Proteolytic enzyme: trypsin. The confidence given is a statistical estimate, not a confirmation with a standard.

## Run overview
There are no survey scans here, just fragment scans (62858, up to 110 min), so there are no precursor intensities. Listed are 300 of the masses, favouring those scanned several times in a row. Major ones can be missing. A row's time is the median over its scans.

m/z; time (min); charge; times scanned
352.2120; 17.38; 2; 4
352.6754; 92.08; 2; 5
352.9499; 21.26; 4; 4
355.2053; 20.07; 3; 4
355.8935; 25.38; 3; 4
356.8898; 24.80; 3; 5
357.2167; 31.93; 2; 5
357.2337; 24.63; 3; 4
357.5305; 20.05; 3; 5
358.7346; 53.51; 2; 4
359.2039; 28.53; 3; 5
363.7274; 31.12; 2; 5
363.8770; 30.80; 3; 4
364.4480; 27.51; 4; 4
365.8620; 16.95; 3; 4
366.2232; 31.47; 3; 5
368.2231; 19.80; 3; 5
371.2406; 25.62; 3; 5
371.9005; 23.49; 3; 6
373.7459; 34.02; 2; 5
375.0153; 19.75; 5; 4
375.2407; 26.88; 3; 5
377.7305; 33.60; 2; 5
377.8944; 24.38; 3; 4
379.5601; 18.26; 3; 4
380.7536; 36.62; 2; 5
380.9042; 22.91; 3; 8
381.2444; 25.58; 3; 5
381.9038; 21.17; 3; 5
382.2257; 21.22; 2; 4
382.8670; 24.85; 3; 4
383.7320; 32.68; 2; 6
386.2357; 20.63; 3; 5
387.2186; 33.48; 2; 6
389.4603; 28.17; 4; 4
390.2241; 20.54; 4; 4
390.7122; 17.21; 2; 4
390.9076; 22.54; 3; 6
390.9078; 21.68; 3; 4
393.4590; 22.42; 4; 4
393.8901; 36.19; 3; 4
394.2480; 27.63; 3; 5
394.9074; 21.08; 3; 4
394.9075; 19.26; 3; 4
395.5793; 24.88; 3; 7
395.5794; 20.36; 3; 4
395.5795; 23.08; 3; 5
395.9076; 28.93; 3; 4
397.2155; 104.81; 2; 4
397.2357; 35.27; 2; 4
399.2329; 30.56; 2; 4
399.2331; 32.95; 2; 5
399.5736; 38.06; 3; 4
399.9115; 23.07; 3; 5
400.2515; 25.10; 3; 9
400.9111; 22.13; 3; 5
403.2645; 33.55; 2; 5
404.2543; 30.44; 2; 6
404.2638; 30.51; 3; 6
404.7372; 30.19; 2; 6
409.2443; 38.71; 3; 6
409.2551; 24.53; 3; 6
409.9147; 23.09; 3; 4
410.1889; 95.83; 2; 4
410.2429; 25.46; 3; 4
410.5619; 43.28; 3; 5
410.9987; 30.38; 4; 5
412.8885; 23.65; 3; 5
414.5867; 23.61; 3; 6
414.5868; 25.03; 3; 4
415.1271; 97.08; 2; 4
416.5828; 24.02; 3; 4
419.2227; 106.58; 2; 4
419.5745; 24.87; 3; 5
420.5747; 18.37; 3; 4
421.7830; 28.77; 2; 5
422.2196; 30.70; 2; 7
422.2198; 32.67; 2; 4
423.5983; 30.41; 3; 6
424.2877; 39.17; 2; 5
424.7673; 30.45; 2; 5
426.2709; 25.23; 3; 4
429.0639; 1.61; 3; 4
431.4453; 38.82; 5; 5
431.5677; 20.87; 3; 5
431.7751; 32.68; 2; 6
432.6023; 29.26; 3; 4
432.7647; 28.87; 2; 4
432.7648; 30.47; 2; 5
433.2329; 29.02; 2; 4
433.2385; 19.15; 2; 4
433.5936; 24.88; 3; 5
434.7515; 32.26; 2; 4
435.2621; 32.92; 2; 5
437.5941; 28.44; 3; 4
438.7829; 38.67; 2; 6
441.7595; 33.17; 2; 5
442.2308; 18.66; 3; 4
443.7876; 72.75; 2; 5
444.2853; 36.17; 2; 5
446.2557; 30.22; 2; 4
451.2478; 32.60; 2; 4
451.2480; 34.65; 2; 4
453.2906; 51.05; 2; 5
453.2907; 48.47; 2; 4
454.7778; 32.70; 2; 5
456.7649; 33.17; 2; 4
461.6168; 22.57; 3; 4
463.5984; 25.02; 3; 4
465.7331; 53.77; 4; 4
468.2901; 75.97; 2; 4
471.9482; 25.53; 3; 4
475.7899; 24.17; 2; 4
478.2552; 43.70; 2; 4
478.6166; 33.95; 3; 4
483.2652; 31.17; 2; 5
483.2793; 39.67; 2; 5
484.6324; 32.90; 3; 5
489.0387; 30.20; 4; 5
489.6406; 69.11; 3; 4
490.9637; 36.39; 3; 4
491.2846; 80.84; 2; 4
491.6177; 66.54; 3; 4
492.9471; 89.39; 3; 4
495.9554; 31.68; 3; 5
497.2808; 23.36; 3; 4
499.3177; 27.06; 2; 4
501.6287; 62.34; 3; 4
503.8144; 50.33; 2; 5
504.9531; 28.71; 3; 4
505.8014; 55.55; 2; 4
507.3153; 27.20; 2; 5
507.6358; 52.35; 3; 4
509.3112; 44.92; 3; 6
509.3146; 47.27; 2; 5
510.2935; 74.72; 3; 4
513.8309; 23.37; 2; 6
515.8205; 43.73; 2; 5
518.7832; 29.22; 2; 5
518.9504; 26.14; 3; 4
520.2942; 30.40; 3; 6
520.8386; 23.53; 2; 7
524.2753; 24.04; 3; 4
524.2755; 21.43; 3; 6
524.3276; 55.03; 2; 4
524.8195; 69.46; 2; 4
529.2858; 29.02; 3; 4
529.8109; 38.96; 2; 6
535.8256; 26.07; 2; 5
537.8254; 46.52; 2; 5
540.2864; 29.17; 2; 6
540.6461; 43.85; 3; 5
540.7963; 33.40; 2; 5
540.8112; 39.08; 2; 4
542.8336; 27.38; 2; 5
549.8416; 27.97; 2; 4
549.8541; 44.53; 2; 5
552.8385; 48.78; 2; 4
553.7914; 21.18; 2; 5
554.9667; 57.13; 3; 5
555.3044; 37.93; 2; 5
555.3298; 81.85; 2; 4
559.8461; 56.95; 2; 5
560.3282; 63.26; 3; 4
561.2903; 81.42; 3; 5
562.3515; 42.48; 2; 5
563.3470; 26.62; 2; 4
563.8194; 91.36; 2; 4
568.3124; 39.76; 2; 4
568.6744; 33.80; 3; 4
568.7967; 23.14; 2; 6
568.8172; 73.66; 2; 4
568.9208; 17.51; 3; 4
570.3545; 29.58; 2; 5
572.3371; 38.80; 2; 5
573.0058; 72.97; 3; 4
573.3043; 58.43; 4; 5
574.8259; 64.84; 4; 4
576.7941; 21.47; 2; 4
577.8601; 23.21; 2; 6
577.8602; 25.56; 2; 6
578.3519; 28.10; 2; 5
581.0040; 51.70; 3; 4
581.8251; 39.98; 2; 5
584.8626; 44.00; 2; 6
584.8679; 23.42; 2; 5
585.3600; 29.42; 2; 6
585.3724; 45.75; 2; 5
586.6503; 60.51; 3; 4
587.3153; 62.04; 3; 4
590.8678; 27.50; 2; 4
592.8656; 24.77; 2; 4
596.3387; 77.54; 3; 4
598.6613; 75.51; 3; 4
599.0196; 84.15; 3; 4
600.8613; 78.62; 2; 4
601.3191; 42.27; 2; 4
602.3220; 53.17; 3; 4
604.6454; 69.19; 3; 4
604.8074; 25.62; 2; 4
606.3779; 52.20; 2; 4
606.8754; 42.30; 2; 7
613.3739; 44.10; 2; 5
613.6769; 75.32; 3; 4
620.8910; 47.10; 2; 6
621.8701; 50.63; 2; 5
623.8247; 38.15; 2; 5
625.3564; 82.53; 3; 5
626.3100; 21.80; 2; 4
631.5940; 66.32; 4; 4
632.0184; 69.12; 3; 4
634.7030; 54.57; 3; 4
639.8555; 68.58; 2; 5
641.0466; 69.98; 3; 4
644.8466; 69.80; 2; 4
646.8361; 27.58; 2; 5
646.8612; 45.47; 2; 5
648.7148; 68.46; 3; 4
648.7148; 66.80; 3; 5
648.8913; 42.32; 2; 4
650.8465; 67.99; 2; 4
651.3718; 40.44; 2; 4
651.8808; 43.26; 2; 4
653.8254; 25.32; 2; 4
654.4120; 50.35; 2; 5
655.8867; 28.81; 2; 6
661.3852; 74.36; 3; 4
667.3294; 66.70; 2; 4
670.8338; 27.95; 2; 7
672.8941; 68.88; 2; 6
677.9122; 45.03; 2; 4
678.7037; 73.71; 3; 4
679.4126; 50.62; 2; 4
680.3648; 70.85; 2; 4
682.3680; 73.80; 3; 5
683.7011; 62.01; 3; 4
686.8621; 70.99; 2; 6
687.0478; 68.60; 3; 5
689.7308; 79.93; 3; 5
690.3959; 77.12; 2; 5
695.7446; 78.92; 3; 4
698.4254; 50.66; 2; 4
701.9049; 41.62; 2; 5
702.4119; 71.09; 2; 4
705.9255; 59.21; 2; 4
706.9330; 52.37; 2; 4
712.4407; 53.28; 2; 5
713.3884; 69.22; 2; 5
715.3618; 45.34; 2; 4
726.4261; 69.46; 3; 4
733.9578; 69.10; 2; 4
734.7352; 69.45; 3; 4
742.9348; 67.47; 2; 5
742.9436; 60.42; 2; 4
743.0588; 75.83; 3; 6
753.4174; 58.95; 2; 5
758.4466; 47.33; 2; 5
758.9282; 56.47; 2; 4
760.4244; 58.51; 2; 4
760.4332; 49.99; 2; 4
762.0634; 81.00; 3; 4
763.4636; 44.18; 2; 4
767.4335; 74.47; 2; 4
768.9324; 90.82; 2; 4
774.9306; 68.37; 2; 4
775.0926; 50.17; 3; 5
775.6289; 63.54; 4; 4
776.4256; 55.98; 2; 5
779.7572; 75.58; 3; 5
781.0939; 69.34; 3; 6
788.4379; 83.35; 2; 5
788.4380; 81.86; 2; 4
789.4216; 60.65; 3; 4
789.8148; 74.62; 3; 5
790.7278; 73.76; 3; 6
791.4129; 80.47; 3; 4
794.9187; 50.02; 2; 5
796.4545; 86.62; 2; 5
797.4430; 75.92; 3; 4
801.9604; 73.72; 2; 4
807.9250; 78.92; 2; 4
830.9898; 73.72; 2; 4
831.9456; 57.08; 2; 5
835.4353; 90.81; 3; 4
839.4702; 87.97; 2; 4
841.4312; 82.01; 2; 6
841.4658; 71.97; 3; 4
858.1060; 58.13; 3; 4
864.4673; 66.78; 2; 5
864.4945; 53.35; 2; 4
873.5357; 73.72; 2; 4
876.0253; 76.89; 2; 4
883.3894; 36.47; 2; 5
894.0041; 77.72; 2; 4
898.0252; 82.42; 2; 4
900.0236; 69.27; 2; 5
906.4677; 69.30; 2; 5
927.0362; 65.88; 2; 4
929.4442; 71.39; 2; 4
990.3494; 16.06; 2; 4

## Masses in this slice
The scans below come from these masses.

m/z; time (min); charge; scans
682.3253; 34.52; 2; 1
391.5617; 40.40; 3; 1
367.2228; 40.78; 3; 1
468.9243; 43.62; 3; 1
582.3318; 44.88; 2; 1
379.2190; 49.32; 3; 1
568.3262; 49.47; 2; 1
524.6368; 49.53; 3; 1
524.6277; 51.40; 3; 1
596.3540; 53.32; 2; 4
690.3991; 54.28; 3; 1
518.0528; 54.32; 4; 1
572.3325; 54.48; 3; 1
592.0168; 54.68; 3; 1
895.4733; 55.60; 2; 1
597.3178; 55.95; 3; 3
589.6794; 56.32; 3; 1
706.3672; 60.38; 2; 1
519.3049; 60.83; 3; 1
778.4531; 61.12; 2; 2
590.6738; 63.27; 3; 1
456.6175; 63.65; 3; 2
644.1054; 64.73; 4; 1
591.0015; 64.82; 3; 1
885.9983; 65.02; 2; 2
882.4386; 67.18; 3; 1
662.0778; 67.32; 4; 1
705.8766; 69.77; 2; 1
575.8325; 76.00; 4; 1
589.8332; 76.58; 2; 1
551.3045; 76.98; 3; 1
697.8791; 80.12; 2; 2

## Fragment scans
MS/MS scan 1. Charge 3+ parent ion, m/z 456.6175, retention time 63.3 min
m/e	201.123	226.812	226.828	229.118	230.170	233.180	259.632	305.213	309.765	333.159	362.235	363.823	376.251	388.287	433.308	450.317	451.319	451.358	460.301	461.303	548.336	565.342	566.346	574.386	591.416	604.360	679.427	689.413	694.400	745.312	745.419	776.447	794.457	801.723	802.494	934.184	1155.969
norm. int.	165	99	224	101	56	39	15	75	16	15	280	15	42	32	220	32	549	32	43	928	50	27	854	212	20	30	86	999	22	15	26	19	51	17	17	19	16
Matched peaks: 689.413 [b4], 461.303 [b2], 566.346 [y2], 451.319 [y1], 362.235 [b1], 433.308 [a2], 574.386 [b3], 201.123 [ID-28 internal], 229.118 [ID internal], 679.427 [y3], 305.213 [cleaved tag], 794.457 [y4], 548.336 [y2-18], 776.447 [y4-18], 802.494 [b5]
Call: [TMTpro]-GVIDIDK[TMTpro]
P(correct): 90%

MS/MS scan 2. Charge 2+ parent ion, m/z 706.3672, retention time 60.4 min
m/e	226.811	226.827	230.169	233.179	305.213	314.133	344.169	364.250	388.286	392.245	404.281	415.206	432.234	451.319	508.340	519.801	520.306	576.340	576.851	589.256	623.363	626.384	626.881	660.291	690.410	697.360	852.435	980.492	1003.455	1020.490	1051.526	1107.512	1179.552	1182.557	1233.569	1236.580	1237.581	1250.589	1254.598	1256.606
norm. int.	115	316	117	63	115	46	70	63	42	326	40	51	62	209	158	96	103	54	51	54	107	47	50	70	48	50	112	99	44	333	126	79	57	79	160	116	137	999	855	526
Matched peaks: 1020.490 [y8], 392.245 [b1], 1051.526 [b7], 305.213 [cleaved tag], 852.435 [b5], 980.492 [b6], 344.169 [y2-17], 364.250 [a1], 432.234 [y3], 589.256 [PSEFQ internal], 576.340 [b3], 415.206 [y3-17], 697.360 [prec-18(2+)], 314.133 [PSE internal], 1003.455 [y8-17]
Call: [TMTpro]-SPSEFQAWR
P(correct): 99%

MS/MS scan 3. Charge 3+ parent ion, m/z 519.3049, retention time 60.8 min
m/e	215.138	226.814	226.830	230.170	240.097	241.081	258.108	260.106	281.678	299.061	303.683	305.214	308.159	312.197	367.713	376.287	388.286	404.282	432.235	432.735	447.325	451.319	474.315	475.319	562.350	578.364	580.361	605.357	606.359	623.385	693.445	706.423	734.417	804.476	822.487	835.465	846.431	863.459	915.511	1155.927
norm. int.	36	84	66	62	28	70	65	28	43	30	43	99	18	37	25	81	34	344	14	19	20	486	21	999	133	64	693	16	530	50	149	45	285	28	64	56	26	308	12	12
Matched peaks: 475.319 [b2], 580.361 [y2], 606.359 [b3], 451.319 [y1], 404.282 [b1], 863.459 [b5], 734.417 [b4], 693.445 [y3], 562.350 [y2-18], 305.214 [cleaved tag], 376.287 [a1], 258.108 [QE internal], 578.364 [a3], 822.487 [y4], 835.465 [a5], 706.423 [a4], 281.678 [y2-18(2+)], 240.097 [QE-18 internal], 260.106 [MQ internal], 804.476 [y4-18], 846.431 [b5-17], 447.325 [a2]
Call: [TMTpro]-VAMQEIEK[TMTpro]
P(correct): 99%

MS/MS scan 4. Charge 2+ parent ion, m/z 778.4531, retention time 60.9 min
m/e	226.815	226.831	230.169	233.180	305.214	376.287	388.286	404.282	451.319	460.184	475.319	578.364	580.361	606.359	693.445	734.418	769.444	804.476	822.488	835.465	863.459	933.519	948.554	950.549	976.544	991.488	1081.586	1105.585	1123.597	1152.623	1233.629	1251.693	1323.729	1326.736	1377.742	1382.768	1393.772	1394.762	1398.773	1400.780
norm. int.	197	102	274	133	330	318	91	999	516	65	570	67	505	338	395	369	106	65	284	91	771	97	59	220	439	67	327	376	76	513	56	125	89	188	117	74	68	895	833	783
Same neutral mass as scan 3, in a different charge state and at about the same time. Recurring here: that scan's b2, b3, b4, b5, y1, y2, y3 and y4.
Matched peaks: 404.282 [b1], 863.459 [b5], 475.319 [b2], 451.319 [y1], 1152.623 [y7], 580.361 [y2], 976.544 [b6], 693.445 [y3], 1105.585 [b7], 734.418 [b4], 606.359 [b3], 305.214 [cleaved tag], 1081.586 [y6], 376.287 [a1], 822.488 [y4], 950.549 [y5], 769.444 [prec-18(2+)], 933.519 [y5-17], 835.465 [a5], 578.364 [a3], 804.476 [y4-18], 460.184 [AMQE internal], 948.554 [a6]
Call: [TMTpro]-VAMQEIEK[TMTpro]
P(correct): 99%

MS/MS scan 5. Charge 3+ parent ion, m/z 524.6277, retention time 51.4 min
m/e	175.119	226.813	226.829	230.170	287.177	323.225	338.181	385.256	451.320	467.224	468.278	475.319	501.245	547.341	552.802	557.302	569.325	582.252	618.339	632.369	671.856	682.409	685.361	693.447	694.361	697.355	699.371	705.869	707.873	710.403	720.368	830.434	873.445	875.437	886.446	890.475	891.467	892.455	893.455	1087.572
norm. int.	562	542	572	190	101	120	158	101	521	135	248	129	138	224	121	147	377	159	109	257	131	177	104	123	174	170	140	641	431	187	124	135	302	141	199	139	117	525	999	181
Matched peaks: 175.119 [y1], 569.325 [b2], 873.445 [y7-17], 468.278 [b1], 1087.572 [y9-17], 682.409 [b3], 890.475 [y7], 552.802 [y9(2+)], 685.361 [y5-17], 287.177 [y4(2+)]
Call: [TMTpro]-YTLSTEELRR
P(correct): 99%

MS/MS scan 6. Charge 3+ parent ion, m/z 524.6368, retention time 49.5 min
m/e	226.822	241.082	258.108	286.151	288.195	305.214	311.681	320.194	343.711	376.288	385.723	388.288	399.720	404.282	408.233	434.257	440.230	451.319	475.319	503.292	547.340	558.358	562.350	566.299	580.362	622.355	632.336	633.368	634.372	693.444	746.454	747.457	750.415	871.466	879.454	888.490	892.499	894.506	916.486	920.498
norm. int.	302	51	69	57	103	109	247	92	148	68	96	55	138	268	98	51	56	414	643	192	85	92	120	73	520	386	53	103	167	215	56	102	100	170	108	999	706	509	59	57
Relative to scan 3, the neutral mass is about 16.00 Da heavier. The peaks in common include that scan's b1, b2, y1, y2 and y3. Shifted by that mass: scan 3's b3 to 622.355, b4 to 750.415, b5 to 879.454.
Matched peaks: 475.319 [b2], 580.362 [y2], 451.319 [y1], 622.355 [b3], 404.282 [b1], 693.444 [y3], 562.350 [y2-18], 305.214 [cleaved tag], 879.454 [b5], 750.415 [b4], 558.358 [b3-64], 376.288 [a1]
Call: [TMTpro]-VAM[Oxidation]QEIEK[TMTpro]
P(correct): 99%

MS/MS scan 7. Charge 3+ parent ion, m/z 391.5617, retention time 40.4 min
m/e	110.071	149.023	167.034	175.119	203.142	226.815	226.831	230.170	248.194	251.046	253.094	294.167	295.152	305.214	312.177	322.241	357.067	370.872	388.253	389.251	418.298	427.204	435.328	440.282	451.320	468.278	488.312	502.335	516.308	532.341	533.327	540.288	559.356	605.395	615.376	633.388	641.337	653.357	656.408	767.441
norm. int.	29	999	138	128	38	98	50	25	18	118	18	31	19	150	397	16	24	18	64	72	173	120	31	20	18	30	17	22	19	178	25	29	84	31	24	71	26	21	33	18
Matched peaks: 312.177 [y2], 532.341 [b2], 418.298 [b1], 305.214 [cleaved tag], 175.119 [y1], 427.204 [y3], 633.388 [b3], 294.167 [y2-18], 605.395 [a3], 540.288 [y4], 110.071 [Imm-H], 641.337 [y5], 615.376 [b3-18], 295.152 [y2-17]
Call: [TMTpro]-LNTIN[Deamidated]HR
P(correct): 99%

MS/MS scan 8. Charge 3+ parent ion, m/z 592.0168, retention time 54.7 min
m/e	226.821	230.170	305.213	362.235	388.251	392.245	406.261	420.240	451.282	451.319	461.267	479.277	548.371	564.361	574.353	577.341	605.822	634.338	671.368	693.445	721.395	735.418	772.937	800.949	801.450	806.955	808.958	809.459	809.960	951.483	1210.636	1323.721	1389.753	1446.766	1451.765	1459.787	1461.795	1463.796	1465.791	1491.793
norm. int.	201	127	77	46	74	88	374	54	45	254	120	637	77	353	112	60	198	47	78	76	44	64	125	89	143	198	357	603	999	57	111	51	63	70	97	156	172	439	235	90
Matched peaks: 451.319 [y1], 605.822 [b7(2+)], 1210.636 [b7], 305.213 [cleaved tag], 693.445 [y3], 951.483 [b5-17], 1323.721 [b8], 721.395 [b3-17]
Call: [TMTpro]-YNRETLEIK[TMTpro]
P(correct): 90%

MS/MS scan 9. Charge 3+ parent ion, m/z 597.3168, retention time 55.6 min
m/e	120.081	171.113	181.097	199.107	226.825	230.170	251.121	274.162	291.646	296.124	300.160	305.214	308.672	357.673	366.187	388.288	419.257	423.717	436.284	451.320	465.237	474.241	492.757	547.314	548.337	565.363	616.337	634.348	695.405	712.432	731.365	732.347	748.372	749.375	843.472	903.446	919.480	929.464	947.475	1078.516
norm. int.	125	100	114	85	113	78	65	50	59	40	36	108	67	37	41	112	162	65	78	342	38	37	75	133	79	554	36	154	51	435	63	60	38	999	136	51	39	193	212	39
Matched peaks: 749.375 [b4], 565.363 [y2], 712.432 [y3], 451.320 [y1], 947.475 [b6], 929.464 [b6-18], 419.257 [b1], 634.348 [b3], 843.472 [y4], 547.314 [b2], 120.081 [Imm-F], 181.097 [PT-18 internal], 305.214 [cleaved tag], 171.113 [PT-28 internal], 199.107 [PT internal], 548.337 [y2-17], 731.365 [b4-18], 732.347 [b4-17], 695.405 [y3-17], 919.480 [a6], 1078.516 [b7], 616.337 [b3-18]
Call: [TMTpro]-NQSDPTMFNK[TMTpro]
P(correct): 99%

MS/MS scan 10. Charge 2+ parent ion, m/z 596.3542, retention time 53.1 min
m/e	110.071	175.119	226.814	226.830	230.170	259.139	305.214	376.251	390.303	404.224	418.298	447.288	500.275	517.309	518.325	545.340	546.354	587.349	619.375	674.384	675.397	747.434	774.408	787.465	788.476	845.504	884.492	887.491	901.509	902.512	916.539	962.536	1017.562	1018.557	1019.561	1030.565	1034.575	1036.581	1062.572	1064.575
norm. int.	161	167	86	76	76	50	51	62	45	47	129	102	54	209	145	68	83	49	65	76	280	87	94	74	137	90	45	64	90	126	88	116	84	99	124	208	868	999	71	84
Matched peaks: 675.397 [b3], 517.309 [y5], 175.119 [y1], 788.476 [b4], 418.298 [b1], 774.408 [y7], 845.504 [b5], 916.539 [b6], 546.354 [b2], 305.214 [cleaved tag], 259.139 [y2-17], 587.349 [prec-18(2+)], 404.224 [y4], 390.303 [a1]
Call: [TMTpro]-LQELGATR
P(correct): 99%
Apparently also in the isolation window: [TMTpro]-AAATQHNLEVLASR/3 at m/z 595.67, with 447.288 [b2], 518.325 [b3], 545.340 [y5], 619.375 [b4], 674.384 [y6], 747.434 [b5], 787.465 [y7], 884.492 [b6], 901.509 [y8]

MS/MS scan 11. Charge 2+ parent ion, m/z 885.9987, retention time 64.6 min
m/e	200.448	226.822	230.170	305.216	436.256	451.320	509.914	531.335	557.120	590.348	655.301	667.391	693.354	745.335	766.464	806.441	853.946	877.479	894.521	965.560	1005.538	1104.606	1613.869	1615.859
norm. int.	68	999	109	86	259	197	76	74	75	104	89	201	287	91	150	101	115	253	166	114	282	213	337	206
Matched peaks: 693.354 [b3], 1005.538 [b6], 436.256 [b1], 877.479 [b5], 1104.606 [b7], 667.391 [y3], 451.320 [y1], 894.521 [y5], 766.464 [y4], 965.560 [y6], 806.441 [b4], 305.216 [cleaved tag]
Call: [TMTpro]-MQELAQVSQ[Deamidated]K[TMTpro]
P(correct): 95%

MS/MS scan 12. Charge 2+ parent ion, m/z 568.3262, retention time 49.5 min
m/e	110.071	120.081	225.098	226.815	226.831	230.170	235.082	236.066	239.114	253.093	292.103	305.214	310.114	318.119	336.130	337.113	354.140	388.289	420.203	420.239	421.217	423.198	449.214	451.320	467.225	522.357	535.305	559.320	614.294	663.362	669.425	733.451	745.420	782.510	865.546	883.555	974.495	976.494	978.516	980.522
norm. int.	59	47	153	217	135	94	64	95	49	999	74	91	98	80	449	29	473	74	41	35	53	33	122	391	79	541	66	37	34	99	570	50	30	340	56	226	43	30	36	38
Matched peaks: 253.093 [b2], 669.425 [y3], 522.357 [y2], 354.140 [b3], 336.130 [b3-18], 451.320 [y1], 782.510 [y4], 883.555 [y5], 225.098 [a2], 449.214 [b4-18], 305.214 [cleaved tag], 467.225 [b4], 235.082 [b2-18], 110.071 [Imm-H], 865.546 [y5-18], 239.114 [HT internal], 120.081 [Imm-F], 559.320 [prec-18(2+)], 614.294 [b5]
Call: DHTLFAK[TMTpro]
P(correct): 99%

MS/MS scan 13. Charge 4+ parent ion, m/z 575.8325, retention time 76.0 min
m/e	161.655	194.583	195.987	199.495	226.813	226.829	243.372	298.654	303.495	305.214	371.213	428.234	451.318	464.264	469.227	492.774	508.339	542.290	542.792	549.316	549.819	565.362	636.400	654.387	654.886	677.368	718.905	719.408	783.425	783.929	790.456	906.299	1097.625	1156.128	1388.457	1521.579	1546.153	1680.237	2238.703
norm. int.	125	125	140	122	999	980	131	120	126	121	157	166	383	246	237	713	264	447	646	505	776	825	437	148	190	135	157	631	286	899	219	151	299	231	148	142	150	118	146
Matched peaks: 565.362 [y3], 492.774 [b7(2+)], 549.316 [b8(2+)], 636.400 [y4], 451.318 [y1], 1097.625 [b8], 783.425 [b12(2+)], 508.339 [y2], 464.264 [b6(2+)], 469.227 [PLEE internal], 790.456 [b5], 654.886 [b10(2+) M+1], 718.905 [b11(2+)], 654.387 [b10(2+)], 305.214 [cleaved tag]
Call: [TMTpro]-TGDVIHGLPLEEVAGGK[TMTpro]
P(correct): 99%

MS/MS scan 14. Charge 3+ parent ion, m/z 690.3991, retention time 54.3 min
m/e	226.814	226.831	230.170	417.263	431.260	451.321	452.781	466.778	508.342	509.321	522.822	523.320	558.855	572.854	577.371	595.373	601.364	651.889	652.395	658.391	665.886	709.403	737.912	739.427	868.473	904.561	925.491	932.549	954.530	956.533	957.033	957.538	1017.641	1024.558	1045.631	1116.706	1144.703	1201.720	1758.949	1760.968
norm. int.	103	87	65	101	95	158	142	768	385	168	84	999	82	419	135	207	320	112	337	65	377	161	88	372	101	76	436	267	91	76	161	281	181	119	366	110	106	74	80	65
Matched peaks: 523.320 [b7(2+)], 466.778 [b6(2+)], 925.491 [y7], 572.854 [b8(2+)], 508.342 [y2], 665.886 [b10(2+)], 739.427 [y5], 1045.631 [b7], 652.395 [y4], 601.364 [b9(2+)], 932.549 [b6], 595.373 [y3], 1017.641 [a7], 709.403 [b11(2+)], 451.321 [y1], 1024.558 [y8], 1116.706 [a8], 1144.703 [b8], 868.473 [y6], 431.260 [b5(2+)], 737.912 [b12(2+)], 1201.720 [b9]
Call: [TMTpro]-RGETLAIVGESGSGK[TMTpro]
P(correct): 65%
Alternative assignments: [TMTpro]-RGETIALVGESGSGK[TMTpro] [35%]
These differ only by I and L, which have the same mass.

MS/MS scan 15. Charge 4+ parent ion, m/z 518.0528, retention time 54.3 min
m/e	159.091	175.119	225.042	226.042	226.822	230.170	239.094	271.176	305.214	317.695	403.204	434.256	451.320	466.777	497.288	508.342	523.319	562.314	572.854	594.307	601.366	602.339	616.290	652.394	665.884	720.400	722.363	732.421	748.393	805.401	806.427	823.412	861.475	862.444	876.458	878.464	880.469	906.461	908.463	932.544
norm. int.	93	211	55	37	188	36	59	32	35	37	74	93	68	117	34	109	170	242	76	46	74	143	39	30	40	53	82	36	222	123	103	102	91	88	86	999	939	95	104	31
Matched peaks: 523.319 [b7(2+)], 466.777 [b6(2+)], 508.342 [y2], 908.463 [y7-17], 572.854 [b8(2+)], 601.366 [b9(2+)], 451.320 [y1], 665.884 [b10(2+)], 317.695 [y4-18(2+)], 305.214 [cleaved tag], 932.544 [b6], 652.394 [y4]
Call: [TMTpro]-RGETLAIVGESGSGK[TMTpro]
P(correct): 65%
Alternative assignments: [TMTpro]-RGETIALVGESGSGK[TMTpro] [35%]
These differ only by I and L, which have the same mass.

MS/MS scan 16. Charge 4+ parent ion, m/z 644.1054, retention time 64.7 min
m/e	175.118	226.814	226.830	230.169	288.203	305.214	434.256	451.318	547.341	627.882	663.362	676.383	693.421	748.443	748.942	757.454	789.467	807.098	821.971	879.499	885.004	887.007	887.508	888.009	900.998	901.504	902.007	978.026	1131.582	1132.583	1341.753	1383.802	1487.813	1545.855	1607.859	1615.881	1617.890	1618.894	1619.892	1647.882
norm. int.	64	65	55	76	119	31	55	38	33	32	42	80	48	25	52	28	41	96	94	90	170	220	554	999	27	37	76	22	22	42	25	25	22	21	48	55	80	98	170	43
Matched peaks: none
Call: unidentified

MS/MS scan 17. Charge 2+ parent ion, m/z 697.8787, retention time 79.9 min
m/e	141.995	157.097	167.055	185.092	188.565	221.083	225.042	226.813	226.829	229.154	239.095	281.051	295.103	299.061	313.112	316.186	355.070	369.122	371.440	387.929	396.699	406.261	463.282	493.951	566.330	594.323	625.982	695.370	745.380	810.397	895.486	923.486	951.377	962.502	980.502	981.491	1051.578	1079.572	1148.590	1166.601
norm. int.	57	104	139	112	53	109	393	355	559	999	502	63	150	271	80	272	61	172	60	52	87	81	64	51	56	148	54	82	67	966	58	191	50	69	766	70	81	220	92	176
Matched peaks: 229.154 [y2], 810.397 [b5], 980.502 [b7], 316.186 [y3], 1079.572 [b8], 923.486 [b6], 1166.601 [b9], 594.323 [b3], 185.092 [SP internal], 157.097 [GV internal], 1148.590 [b9-18], 695.370 [b4], 406.261 [b1], 1051.578 [a8], 463.282 [b2], 895.486 [a6], 566.330 [a3]
Call: [TMTpro]-TGMTDLGVSPL
P(correct): 99%

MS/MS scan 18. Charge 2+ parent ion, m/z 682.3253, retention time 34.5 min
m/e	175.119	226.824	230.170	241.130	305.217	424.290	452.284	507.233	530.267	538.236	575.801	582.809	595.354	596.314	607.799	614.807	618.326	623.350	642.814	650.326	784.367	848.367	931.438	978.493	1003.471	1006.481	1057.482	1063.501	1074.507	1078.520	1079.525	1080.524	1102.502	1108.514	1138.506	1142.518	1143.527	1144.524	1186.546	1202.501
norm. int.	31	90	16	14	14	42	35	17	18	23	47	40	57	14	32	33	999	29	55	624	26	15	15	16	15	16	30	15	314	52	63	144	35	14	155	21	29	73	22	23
Matched peaks: 650.326 [prec-64(2+)], 595.354 [a3], 424.290 [a1], 452.284 [b1], 175.119 [y1], 623.350 [b3], 530.267 [y5-64], 507.233 [y4], 978.493 [b7-64], 848.367 [y8-64]
Call: [TMTpro]-FGNM[Oxidation]SGQM[Oxidation]R
P(correct): 90%

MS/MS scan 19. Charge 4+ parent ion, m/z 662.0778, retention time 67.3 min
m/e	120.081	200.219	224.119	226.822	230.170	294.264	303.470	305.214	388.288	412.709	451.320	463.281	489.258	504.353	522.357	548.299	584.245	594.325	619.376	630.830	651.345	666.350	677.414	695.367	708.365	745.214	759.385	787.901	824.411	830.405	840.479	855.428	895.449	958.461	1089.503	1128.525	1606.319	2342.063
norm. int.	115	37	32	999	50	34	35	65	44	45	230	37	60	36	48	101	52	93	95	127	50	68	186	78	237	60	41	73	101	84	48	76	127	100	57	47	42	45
Matched peaks: 708.365 [b5], 451.320 [y1], 677.414 [y3], 630.830 [y8(2+)], 120.081 [Imm-F], 594.325 [b3], 855.428 [b6], 787.901 [y11(2+)], 666.350 [y9(2+)], 305.214 [cleaved tag], 584.245 [PGEHY internal], 651.345 [b4], 840.479 [y4], 1128.525 [b9], 759.385 [y10(2+)], 463.281 [b2]
Call: [TMTpro]-TGMGGFSEGWAPGEHYPEK[TMTpro]
P(correct): 99%
Apparently also in the isolation window: [TMTpro]-ENFEAMQGFHAGWR/3 at m/z 661.99, with 489.258 [y4], 548.299 [b2], 695.367 [b3], 824.411 [b4], 830.405 [y7], 895.449 [b5], 958.461 [y8], 1089.503 [y9]

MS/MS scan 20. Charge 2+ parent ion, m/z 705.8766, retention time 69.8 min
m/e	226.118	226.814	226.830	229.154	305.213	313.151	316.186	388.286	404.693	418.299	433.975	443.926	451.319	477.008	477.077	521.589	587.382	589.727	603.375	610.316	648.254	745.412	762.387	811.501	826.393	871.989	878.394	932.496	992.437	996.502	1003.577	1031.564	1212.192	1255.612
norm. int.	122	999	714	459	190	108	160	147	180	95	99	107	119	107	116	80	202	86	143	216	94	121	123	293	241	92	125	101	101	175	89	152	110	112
Relative to scan 17, this peptide measures about 16.00 Da heavier. Recurring here: scan 17's y2 and y3. Shifted by that mass: that scan's b3 to 610.316, b5 to 826.393, b7 to 996.502.
Matched peaks: 229.154 [y2], 826.393 [b5], 610.316 [b3], 305.213 [cleaved tag], 996.502 [b7], 316.186 [y3], 1031.564 [b8-64], 932.496 [b7-64]
Call: [TMTpro]-TGM[Oxidation]TDLGVSPL
P(correct): 99%

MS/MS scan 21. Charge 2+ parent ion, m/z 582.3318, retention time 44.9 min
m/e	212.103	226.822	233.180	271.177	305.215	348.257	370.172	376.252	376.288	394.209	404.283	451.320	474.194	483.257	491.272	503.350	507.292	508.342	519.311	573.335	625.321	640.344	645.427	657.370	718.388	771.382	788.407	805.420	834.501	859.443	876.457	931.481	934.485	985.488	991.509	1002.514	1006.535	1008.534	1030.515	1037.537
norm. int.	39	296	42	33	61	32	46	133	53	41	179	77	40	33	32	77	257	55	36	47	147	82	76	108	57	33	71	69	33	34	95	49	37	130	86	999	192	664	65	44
Matched peaks: 507.292 [b2], 376.252 [b1], 657.370 [y6], 876.457 [b6], 640.344 [y6-17], 788.407 [y7], 805.420 [b5], 305.215 [cleaved tag], 718.388 [b4], 370.172 [PNSA internal], 271.177 [y2-17], 771.382 [y7-17], 483.257 [PNSAL internal], 348.257 [a1]
Call: [TMTpro]-AMPNSALR
P(correct): 99%

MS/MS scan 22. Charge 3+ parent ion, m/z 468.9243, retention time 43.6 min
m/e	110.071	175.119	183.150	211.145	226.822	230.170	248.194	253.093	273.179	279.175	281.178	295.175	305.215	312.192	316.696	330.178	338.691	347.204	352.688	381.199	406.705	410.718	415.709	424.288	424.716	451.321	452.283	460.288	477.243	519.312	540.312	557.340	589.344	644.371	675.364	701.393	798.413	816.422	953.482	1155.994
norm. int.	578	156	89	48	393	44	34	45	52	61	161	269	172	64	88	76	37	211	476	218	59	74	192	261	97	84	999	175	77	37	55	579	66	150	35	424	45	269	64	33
Matched peaks: 452.283 [b1], 557.340 [y5], 110.071 [Imm-H], 352.688 [b3(2+)], 701.393 [y7], 816.422 [y8], 295.175 [b2(2+)], 424.288 [a1], 381.199 [b4(2+)], 347.204 [y3], 415.709 [b5-18(2+)], 460.288 [y4], 305.215 [cleaved tag], 175.119 [y1], 644.371 [y6], 424.716 [b5(2+)], 183.150 [PI-28 internal], 477.243 [y9(2+)], 330.178 [y3-17], 589.344 [b2], 312.192 [PIT internal], 953.482 [y9], 279.175 [y5(2+)], 540.312 [y5-17], 211.145 [PI internal], 798.413 [y8-18], 253.093 [HD internal]
Call: [TMTpro]-FHDGSPITAR
P(correct): 99%

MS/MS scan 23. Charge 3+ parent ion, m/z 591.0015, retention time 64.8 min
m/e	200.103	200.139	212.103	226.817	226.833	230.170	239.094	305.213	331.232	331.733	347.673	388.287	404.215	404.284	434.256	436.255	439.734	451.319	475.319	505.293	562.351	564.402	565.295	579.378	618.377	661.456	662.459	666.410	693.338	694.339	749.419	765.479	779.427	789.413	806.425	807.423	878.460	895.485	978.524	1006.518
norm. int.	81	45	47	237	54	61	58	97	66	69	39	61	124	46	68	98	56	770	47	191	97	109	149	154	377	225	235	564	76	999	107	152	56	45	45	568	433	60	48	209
Matched peaks: 694.339 [b3], 451.319 [y1], 807.423 [b4], 666.410 [y3], 878.460 [b5], 1006.518 [b6], 579.378 [y2], 765.479 [y4], 565.295 [b2], 436.255 [b1], 305.213 [cleaved tag], 562.351 [y2-17], 200.103 [AQ internal], 779.427 [a4], 978.524 [a6], 789.413 [b4-18]
Call: [TMTpro]-MQ[Deamidated]ELAQVSQK[TMTpro]
P(correct): 99%

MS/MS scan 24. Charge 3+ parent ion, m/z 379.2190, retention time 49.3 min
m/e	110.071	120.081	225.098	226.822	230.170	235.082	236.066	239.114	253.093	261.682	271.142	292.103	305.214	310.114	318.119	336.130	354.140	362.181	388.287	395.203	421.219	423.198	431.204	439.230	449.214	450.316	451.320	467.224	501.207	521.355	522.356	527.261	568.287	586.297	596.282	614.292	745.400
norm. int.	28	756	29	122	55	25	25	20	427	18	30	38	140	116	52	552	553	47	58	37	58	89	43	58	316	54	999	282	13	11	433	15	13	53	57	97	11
Same neutral mass as scan 12, in a different charge state and at about the same time. The peaks in common include that scan's b2, b3, b4, b5, y1 and y2.
Matched peaks: 451.320 [y1], 120.081 [Imm-F], 354.140 [b3], 336.130 [b3-18], 522.356 [y2], 253.093 [b2], 449.214 [b4-18], 467.224 [b4], 305.214 [cleaved tag], 614.292 [b5], 439.230 [a4], 596.282 [b5-18], 586.297 [a5], 225.098 [a2], 110.071 [Imm-H], 235.082 [b2-18], 239.114 [HT internal], 261.682 [y2(2+)]
Call: DHTLFAK[TMTpro]
P(correct): 98%

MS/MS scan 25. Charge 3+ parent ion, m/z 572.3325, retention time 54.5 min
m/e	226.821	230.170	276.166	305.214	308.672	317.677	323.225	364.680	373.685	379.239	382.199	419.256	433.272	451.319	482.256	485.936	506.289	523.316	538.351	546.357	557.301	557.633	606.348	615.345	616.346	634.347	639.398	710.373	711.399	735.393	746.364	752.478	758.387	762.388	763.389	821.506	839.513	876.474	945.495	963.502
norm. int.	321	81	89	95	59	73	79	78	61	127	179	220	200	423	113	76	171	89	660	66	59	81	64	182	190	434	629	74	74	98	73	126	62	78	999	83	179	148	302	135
Matched peaks: 763.389 [b4], 538.351 [y2], 639.398 [y3], 634.347 [b3], 451.319 [y1], 945.495 [b6-18], 419.256 [b1], 839.513 [y5], 506.289 [b2], 876.474 [b5], 963.502 [b6], 752.478 [y4], 735.393 [a4], 305.214 [cleaved tag], 821.506 [y5-18], 746.364 [b4-17], 606.348 [a3]
Call: [TMTpro]-NSQEISLTSK[TMTpro]
P(correct): 99%

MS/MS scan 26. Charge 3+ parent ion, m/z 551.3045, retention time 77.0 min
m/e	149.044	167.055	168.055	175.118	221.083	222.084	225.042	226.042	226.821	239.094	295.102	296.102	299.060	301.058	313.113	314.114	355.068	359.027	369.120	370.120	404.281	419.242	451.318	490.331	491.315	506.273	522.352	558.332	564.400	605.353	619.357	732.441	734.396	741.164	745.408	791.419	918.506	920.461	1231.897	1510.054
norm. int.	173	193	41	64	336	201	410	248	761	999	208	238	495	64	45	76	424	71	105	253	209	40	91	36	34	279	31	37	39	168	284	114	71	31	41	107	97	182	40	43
Matched peaks: 619.357 [y5], 506.273 [y4], 404.281 [b1], 920.461 [b6], 605.353 [b3], 732.441 [y6], 791.419 [b5], 918.506 [y8], 734.396 [b4], 175.118 [y1], 491.315 [b2]
Call: [TMTpro]-VSNEGELIAM[Oxidation]IR
P(correct): 55%
Alternative assignments: [TMTpro]-VSNEGELISMIR [35%]
More than one sequence is compatible with the scan.

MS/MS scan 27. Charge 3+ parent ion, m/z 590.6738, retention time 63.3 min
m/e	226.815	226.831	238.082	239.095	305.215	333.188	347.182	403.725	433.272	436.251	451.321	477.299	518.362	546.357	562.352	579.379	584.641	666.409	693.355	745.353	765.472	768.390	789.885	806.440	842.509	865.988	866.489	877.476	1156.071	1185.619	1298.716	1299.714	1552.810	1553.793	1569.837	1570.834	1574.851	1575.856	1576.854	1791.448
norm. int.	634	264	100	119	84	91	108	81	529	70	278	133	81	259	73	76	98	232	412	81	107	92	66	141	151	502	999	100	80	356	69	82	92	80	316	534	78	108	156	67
Against scan 23, this peptide measures about 0.98 Da lighter. Shared peaks include scan 23's b1, y1, y2, y3 and y4. Shifted by that mass: scan 23's b3 to 693.355, b4 to 806.440, b5 to 877.476.
Matched peaks: 693.355 [b3], 451.321 [y1], 666.409 [y3], 806.440 [b4], 765.472 [y4], 877.476 [b5], 305.215 [cleaved tag], 579.379 [y2], 562.352 [y2-17], 436.251 [b1]
Call: [TMTpro]-MQELAQVSQK[TMTpro]
P(correct): 99%

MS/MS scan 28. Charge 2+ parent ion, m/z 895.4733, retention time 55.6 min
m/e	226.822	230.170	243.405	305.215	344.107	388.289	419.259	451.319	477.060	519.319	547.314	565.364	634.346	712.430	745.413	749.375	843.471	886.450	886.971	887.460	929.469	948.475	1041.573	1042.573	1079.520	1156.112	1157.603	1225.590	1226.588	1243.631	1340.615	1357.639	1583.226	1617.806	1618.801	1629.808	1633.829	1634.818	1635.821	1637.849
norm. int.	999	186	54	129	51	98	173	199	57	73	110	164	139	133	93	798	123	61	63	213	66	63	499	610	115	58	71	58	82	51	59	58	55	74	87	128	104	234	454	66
The same neutral mass as scan 9, at another charge and at about the same time. Recurring here: that scan's b1, b2, b3, b4, y1, y2, y3 and y4.
Matched peaks: 749.375 [b4], 1042.573 [y6 M+1], 1041.573 [y6], 451.319 [y1], 419.259 [b1], 565.364 [y2], 634.346 [b3], 712.430 [y3], 305.215 [cleaved tag], 843.471 [y4], 547.314 [b2], 1226.588 [b8 M+1], 519.319 [a2], 929.469 [b6-18], 1225.590 [b8], 1243.631 [y8]
Call: [TMTpro]-NQSDPTMFNK[TMTpro]
P(correct): 99%

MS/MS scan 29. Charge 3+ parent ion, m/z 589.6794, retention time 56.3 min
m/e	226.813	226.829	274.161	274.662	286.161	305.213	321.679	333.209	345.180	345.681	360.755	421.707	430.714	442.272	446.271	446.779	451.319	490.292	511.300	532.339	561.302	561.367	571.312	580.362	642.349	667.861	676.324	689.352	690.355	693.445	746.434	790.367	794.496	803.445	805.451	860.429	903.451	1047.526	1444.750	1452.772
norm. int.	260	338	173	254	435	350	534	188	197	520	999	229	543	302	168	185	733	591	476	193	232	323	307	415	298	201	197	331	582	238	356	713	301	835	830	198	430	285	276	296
Matched peaks: 360.755 [y3(2+)], 451.319 [y1], 511.300 [y6(2+)], 746.434 [b4], 305.213 [cleaved tag], 1047.526 [b7], 532.339 [b2], 446.779 [y5(2+)]
Call: [TMTpro]-LNVDEGDLRK[TMTpro]
P(correct): 99%

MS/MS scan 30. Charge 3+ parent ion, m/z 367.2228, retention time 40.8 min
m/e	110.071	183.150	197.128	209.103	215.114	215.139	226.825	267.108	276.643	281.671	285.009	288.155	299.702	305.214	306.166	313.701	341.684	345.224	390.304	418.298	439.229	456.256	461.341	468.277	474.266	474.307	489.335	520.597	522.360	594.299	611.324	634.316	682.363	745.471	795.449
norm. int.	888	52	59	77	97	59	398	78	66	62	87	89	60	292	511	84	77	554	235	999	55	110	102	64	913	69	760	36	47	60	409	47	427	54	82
Matched peaks: 418.298 [b1], 474.266 [y4], 110.071 [Imm-H], 489.335 [b2], 345.224 [y3], 306.166 [y5(2+)], 682.363 [y6], 611.324 [y5], 305.214 [cleaved tag], 390.304 [a1], 456.256 [y4-18], 461.341 [a2], 215.114 [y2-17], 313.701 [b3(2+)], 267.108 [HE internal], 209.103 [AH internal], 341.684 [y6(2+)], 594.299 [y5-17]
Call: [TMTpro]-LAHELRG
P(correct): 75%

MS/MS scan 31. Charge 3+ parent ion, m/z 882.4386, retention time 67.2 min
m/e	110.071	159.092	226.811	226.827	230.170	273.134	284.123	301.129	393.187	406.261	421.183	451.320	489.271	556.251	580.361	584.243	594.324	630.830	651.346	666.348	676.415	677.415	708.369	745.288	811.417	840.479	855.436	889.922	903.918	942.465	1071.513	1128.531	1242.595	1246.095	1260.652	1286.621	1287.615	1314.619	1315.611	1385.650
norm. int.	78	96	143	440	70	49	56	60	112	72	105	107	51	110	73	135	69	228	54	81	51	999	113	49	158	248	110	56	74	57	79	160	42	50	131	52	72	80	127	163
Same neutral mass as scan 19, at another charge and at about the same time. The peaks in common include that scan's b5, b6, b9, y1, y3, y4, y8(2+) and y9(2+).
Matched peaks: 677.415 [y3], 840.479 [y4], 630.830 [y8(2+)], 1385.650 [b11], 1128.531 [b9], 584.243 [PGEHY internal], 1260.652 [y8], 1315.611 [b10 M+1], 708.369 [b5], 855.436 [b6], 451.320 [y1], 421.183 [PGEH internal], 159.092 [Imm-W], 666.348 [y9(2+)], 1314.619 [b10], 1071.513 [b8], 110.071 [Imm-H], 580.361 [y2], 406.261 [b1], 1287.615 [a10 M+1], 594.324 [b3], 301.129 [HY internal], 942.465 [b7], 284.123 [PGE internal], 651.346 [b4], 1286.621 [a10], 489.271 [y5(2+)], 273.134 [HY-28 internal]
Call: [TMTpro]-TGMGGFSEGWAPGEHYPEK[TMTpro]
P(correct): 99%

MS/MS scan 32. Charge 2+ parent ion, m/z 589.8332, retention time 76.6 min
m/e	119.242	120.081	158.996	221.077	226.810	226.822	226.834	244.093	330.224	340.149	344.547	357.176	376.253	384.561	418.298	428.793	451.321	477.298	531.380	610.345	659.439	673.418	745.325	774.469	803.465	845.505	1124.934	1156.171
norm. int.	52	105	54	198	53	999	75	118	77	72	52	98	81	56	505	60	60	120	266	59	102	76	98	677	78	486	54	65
Matched peaks: 774.469 [b4], 418.298 [b1], 845.505 [b5], 531.380 [b2], 221.077 [y2], 244.093 [QD internal], 659.439 [b3], 357.176 [LQD internal]
Call: [TMTpro]-ILQDALSD
P(correct): 99%

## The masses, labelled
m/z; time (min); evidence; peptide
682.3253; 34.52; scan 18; [TMTpro]-FGNM[Oxidation]SGQM[Oxidation]R
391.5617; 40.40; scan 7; [TMTpro]-LNTIN[Deamidated]HR
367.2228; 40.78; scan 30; [TMTpro]-LAHELRG (uncertain)
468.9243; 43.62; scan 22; [TMTpro]-FHDGSPITAR
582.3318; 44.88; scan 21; [TMTpro]-AMPNSALR
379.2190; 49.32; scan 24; DHTLFAK[TMTpro]
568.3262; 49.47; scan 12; DHTLFAK[TMTpro]
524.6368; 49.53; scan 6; [TMTpro]-VAM[Oxidation]QEIEK[TMTpro]
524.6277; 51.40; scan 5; [TMTpro]-YTLSTEELRR
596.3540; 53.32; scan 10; [TMTpro]-LQELGATR
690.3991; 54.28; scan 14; [TMTpro]-RGETLAIVGESGSGK[TMTpro] (I or L uncertain)
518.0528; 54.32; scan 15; [TMTpro]-RGETLAIVGESGSGK[TMTpro] (I or L uncertain)
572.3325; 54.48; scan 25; [TMTpro]-NSQEISLTSK[TMTpro]
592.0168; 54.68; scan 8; [TMTpro]-YNRETLEIK[TMTpro]
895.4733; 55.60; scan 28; [TMTpro]-NQSDPTMFNK[TMTpro]
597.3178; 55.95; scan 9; [TMTpro]-NQSDPTMFNK[TMTpro]
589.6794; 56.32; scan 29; [TMTpro]-LNVDEGDLRK[TMTpro]
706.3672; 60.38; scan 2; [TMTpro]-SPSEFQAWR
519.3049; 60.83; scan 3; [TMTpro]-VAMQEIEK[TMTpro]
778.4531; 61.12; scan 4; [TMTpro]-VAMQEIEK[TMTpro]
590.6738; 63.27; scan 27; [TMTpro]-MQELAQVSQK[TMTpro]
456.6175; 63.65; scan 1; [TMTpro]-GVIDIDK[TMTpro]
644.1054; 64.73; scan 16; unknown
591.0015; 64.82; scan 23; [TMTpro]-MQ[Deamidated]ELAQVSQK[TMTpro]
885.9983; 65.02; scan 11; [TMTpro]-MQELAQVSQ[Deamidated]K[TMTpro]
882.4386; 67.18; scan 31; [TMTpro]-TGMGGFSEGWAPGEHYPEK[TMTpro]
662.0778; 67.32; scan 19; [TMTpro]-TGMGGFSEGWAPGEHYPEK[TMTpro]
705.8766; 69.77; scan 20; [TMTpro]-TGM[Oxidation]TDLGVSPL
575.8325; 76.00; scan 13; [TMTpro]-TGDVIHGLPLEEVAGGK[TMTpro]
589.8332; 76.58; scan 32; [TMTpro]-ILQDALSD
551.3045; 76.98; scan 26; [TMTpro]-VSNEGELIAM[Oxidation]IR (uncertain)
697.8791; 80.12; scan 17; [TMTpro]-TGMTDLGVSPL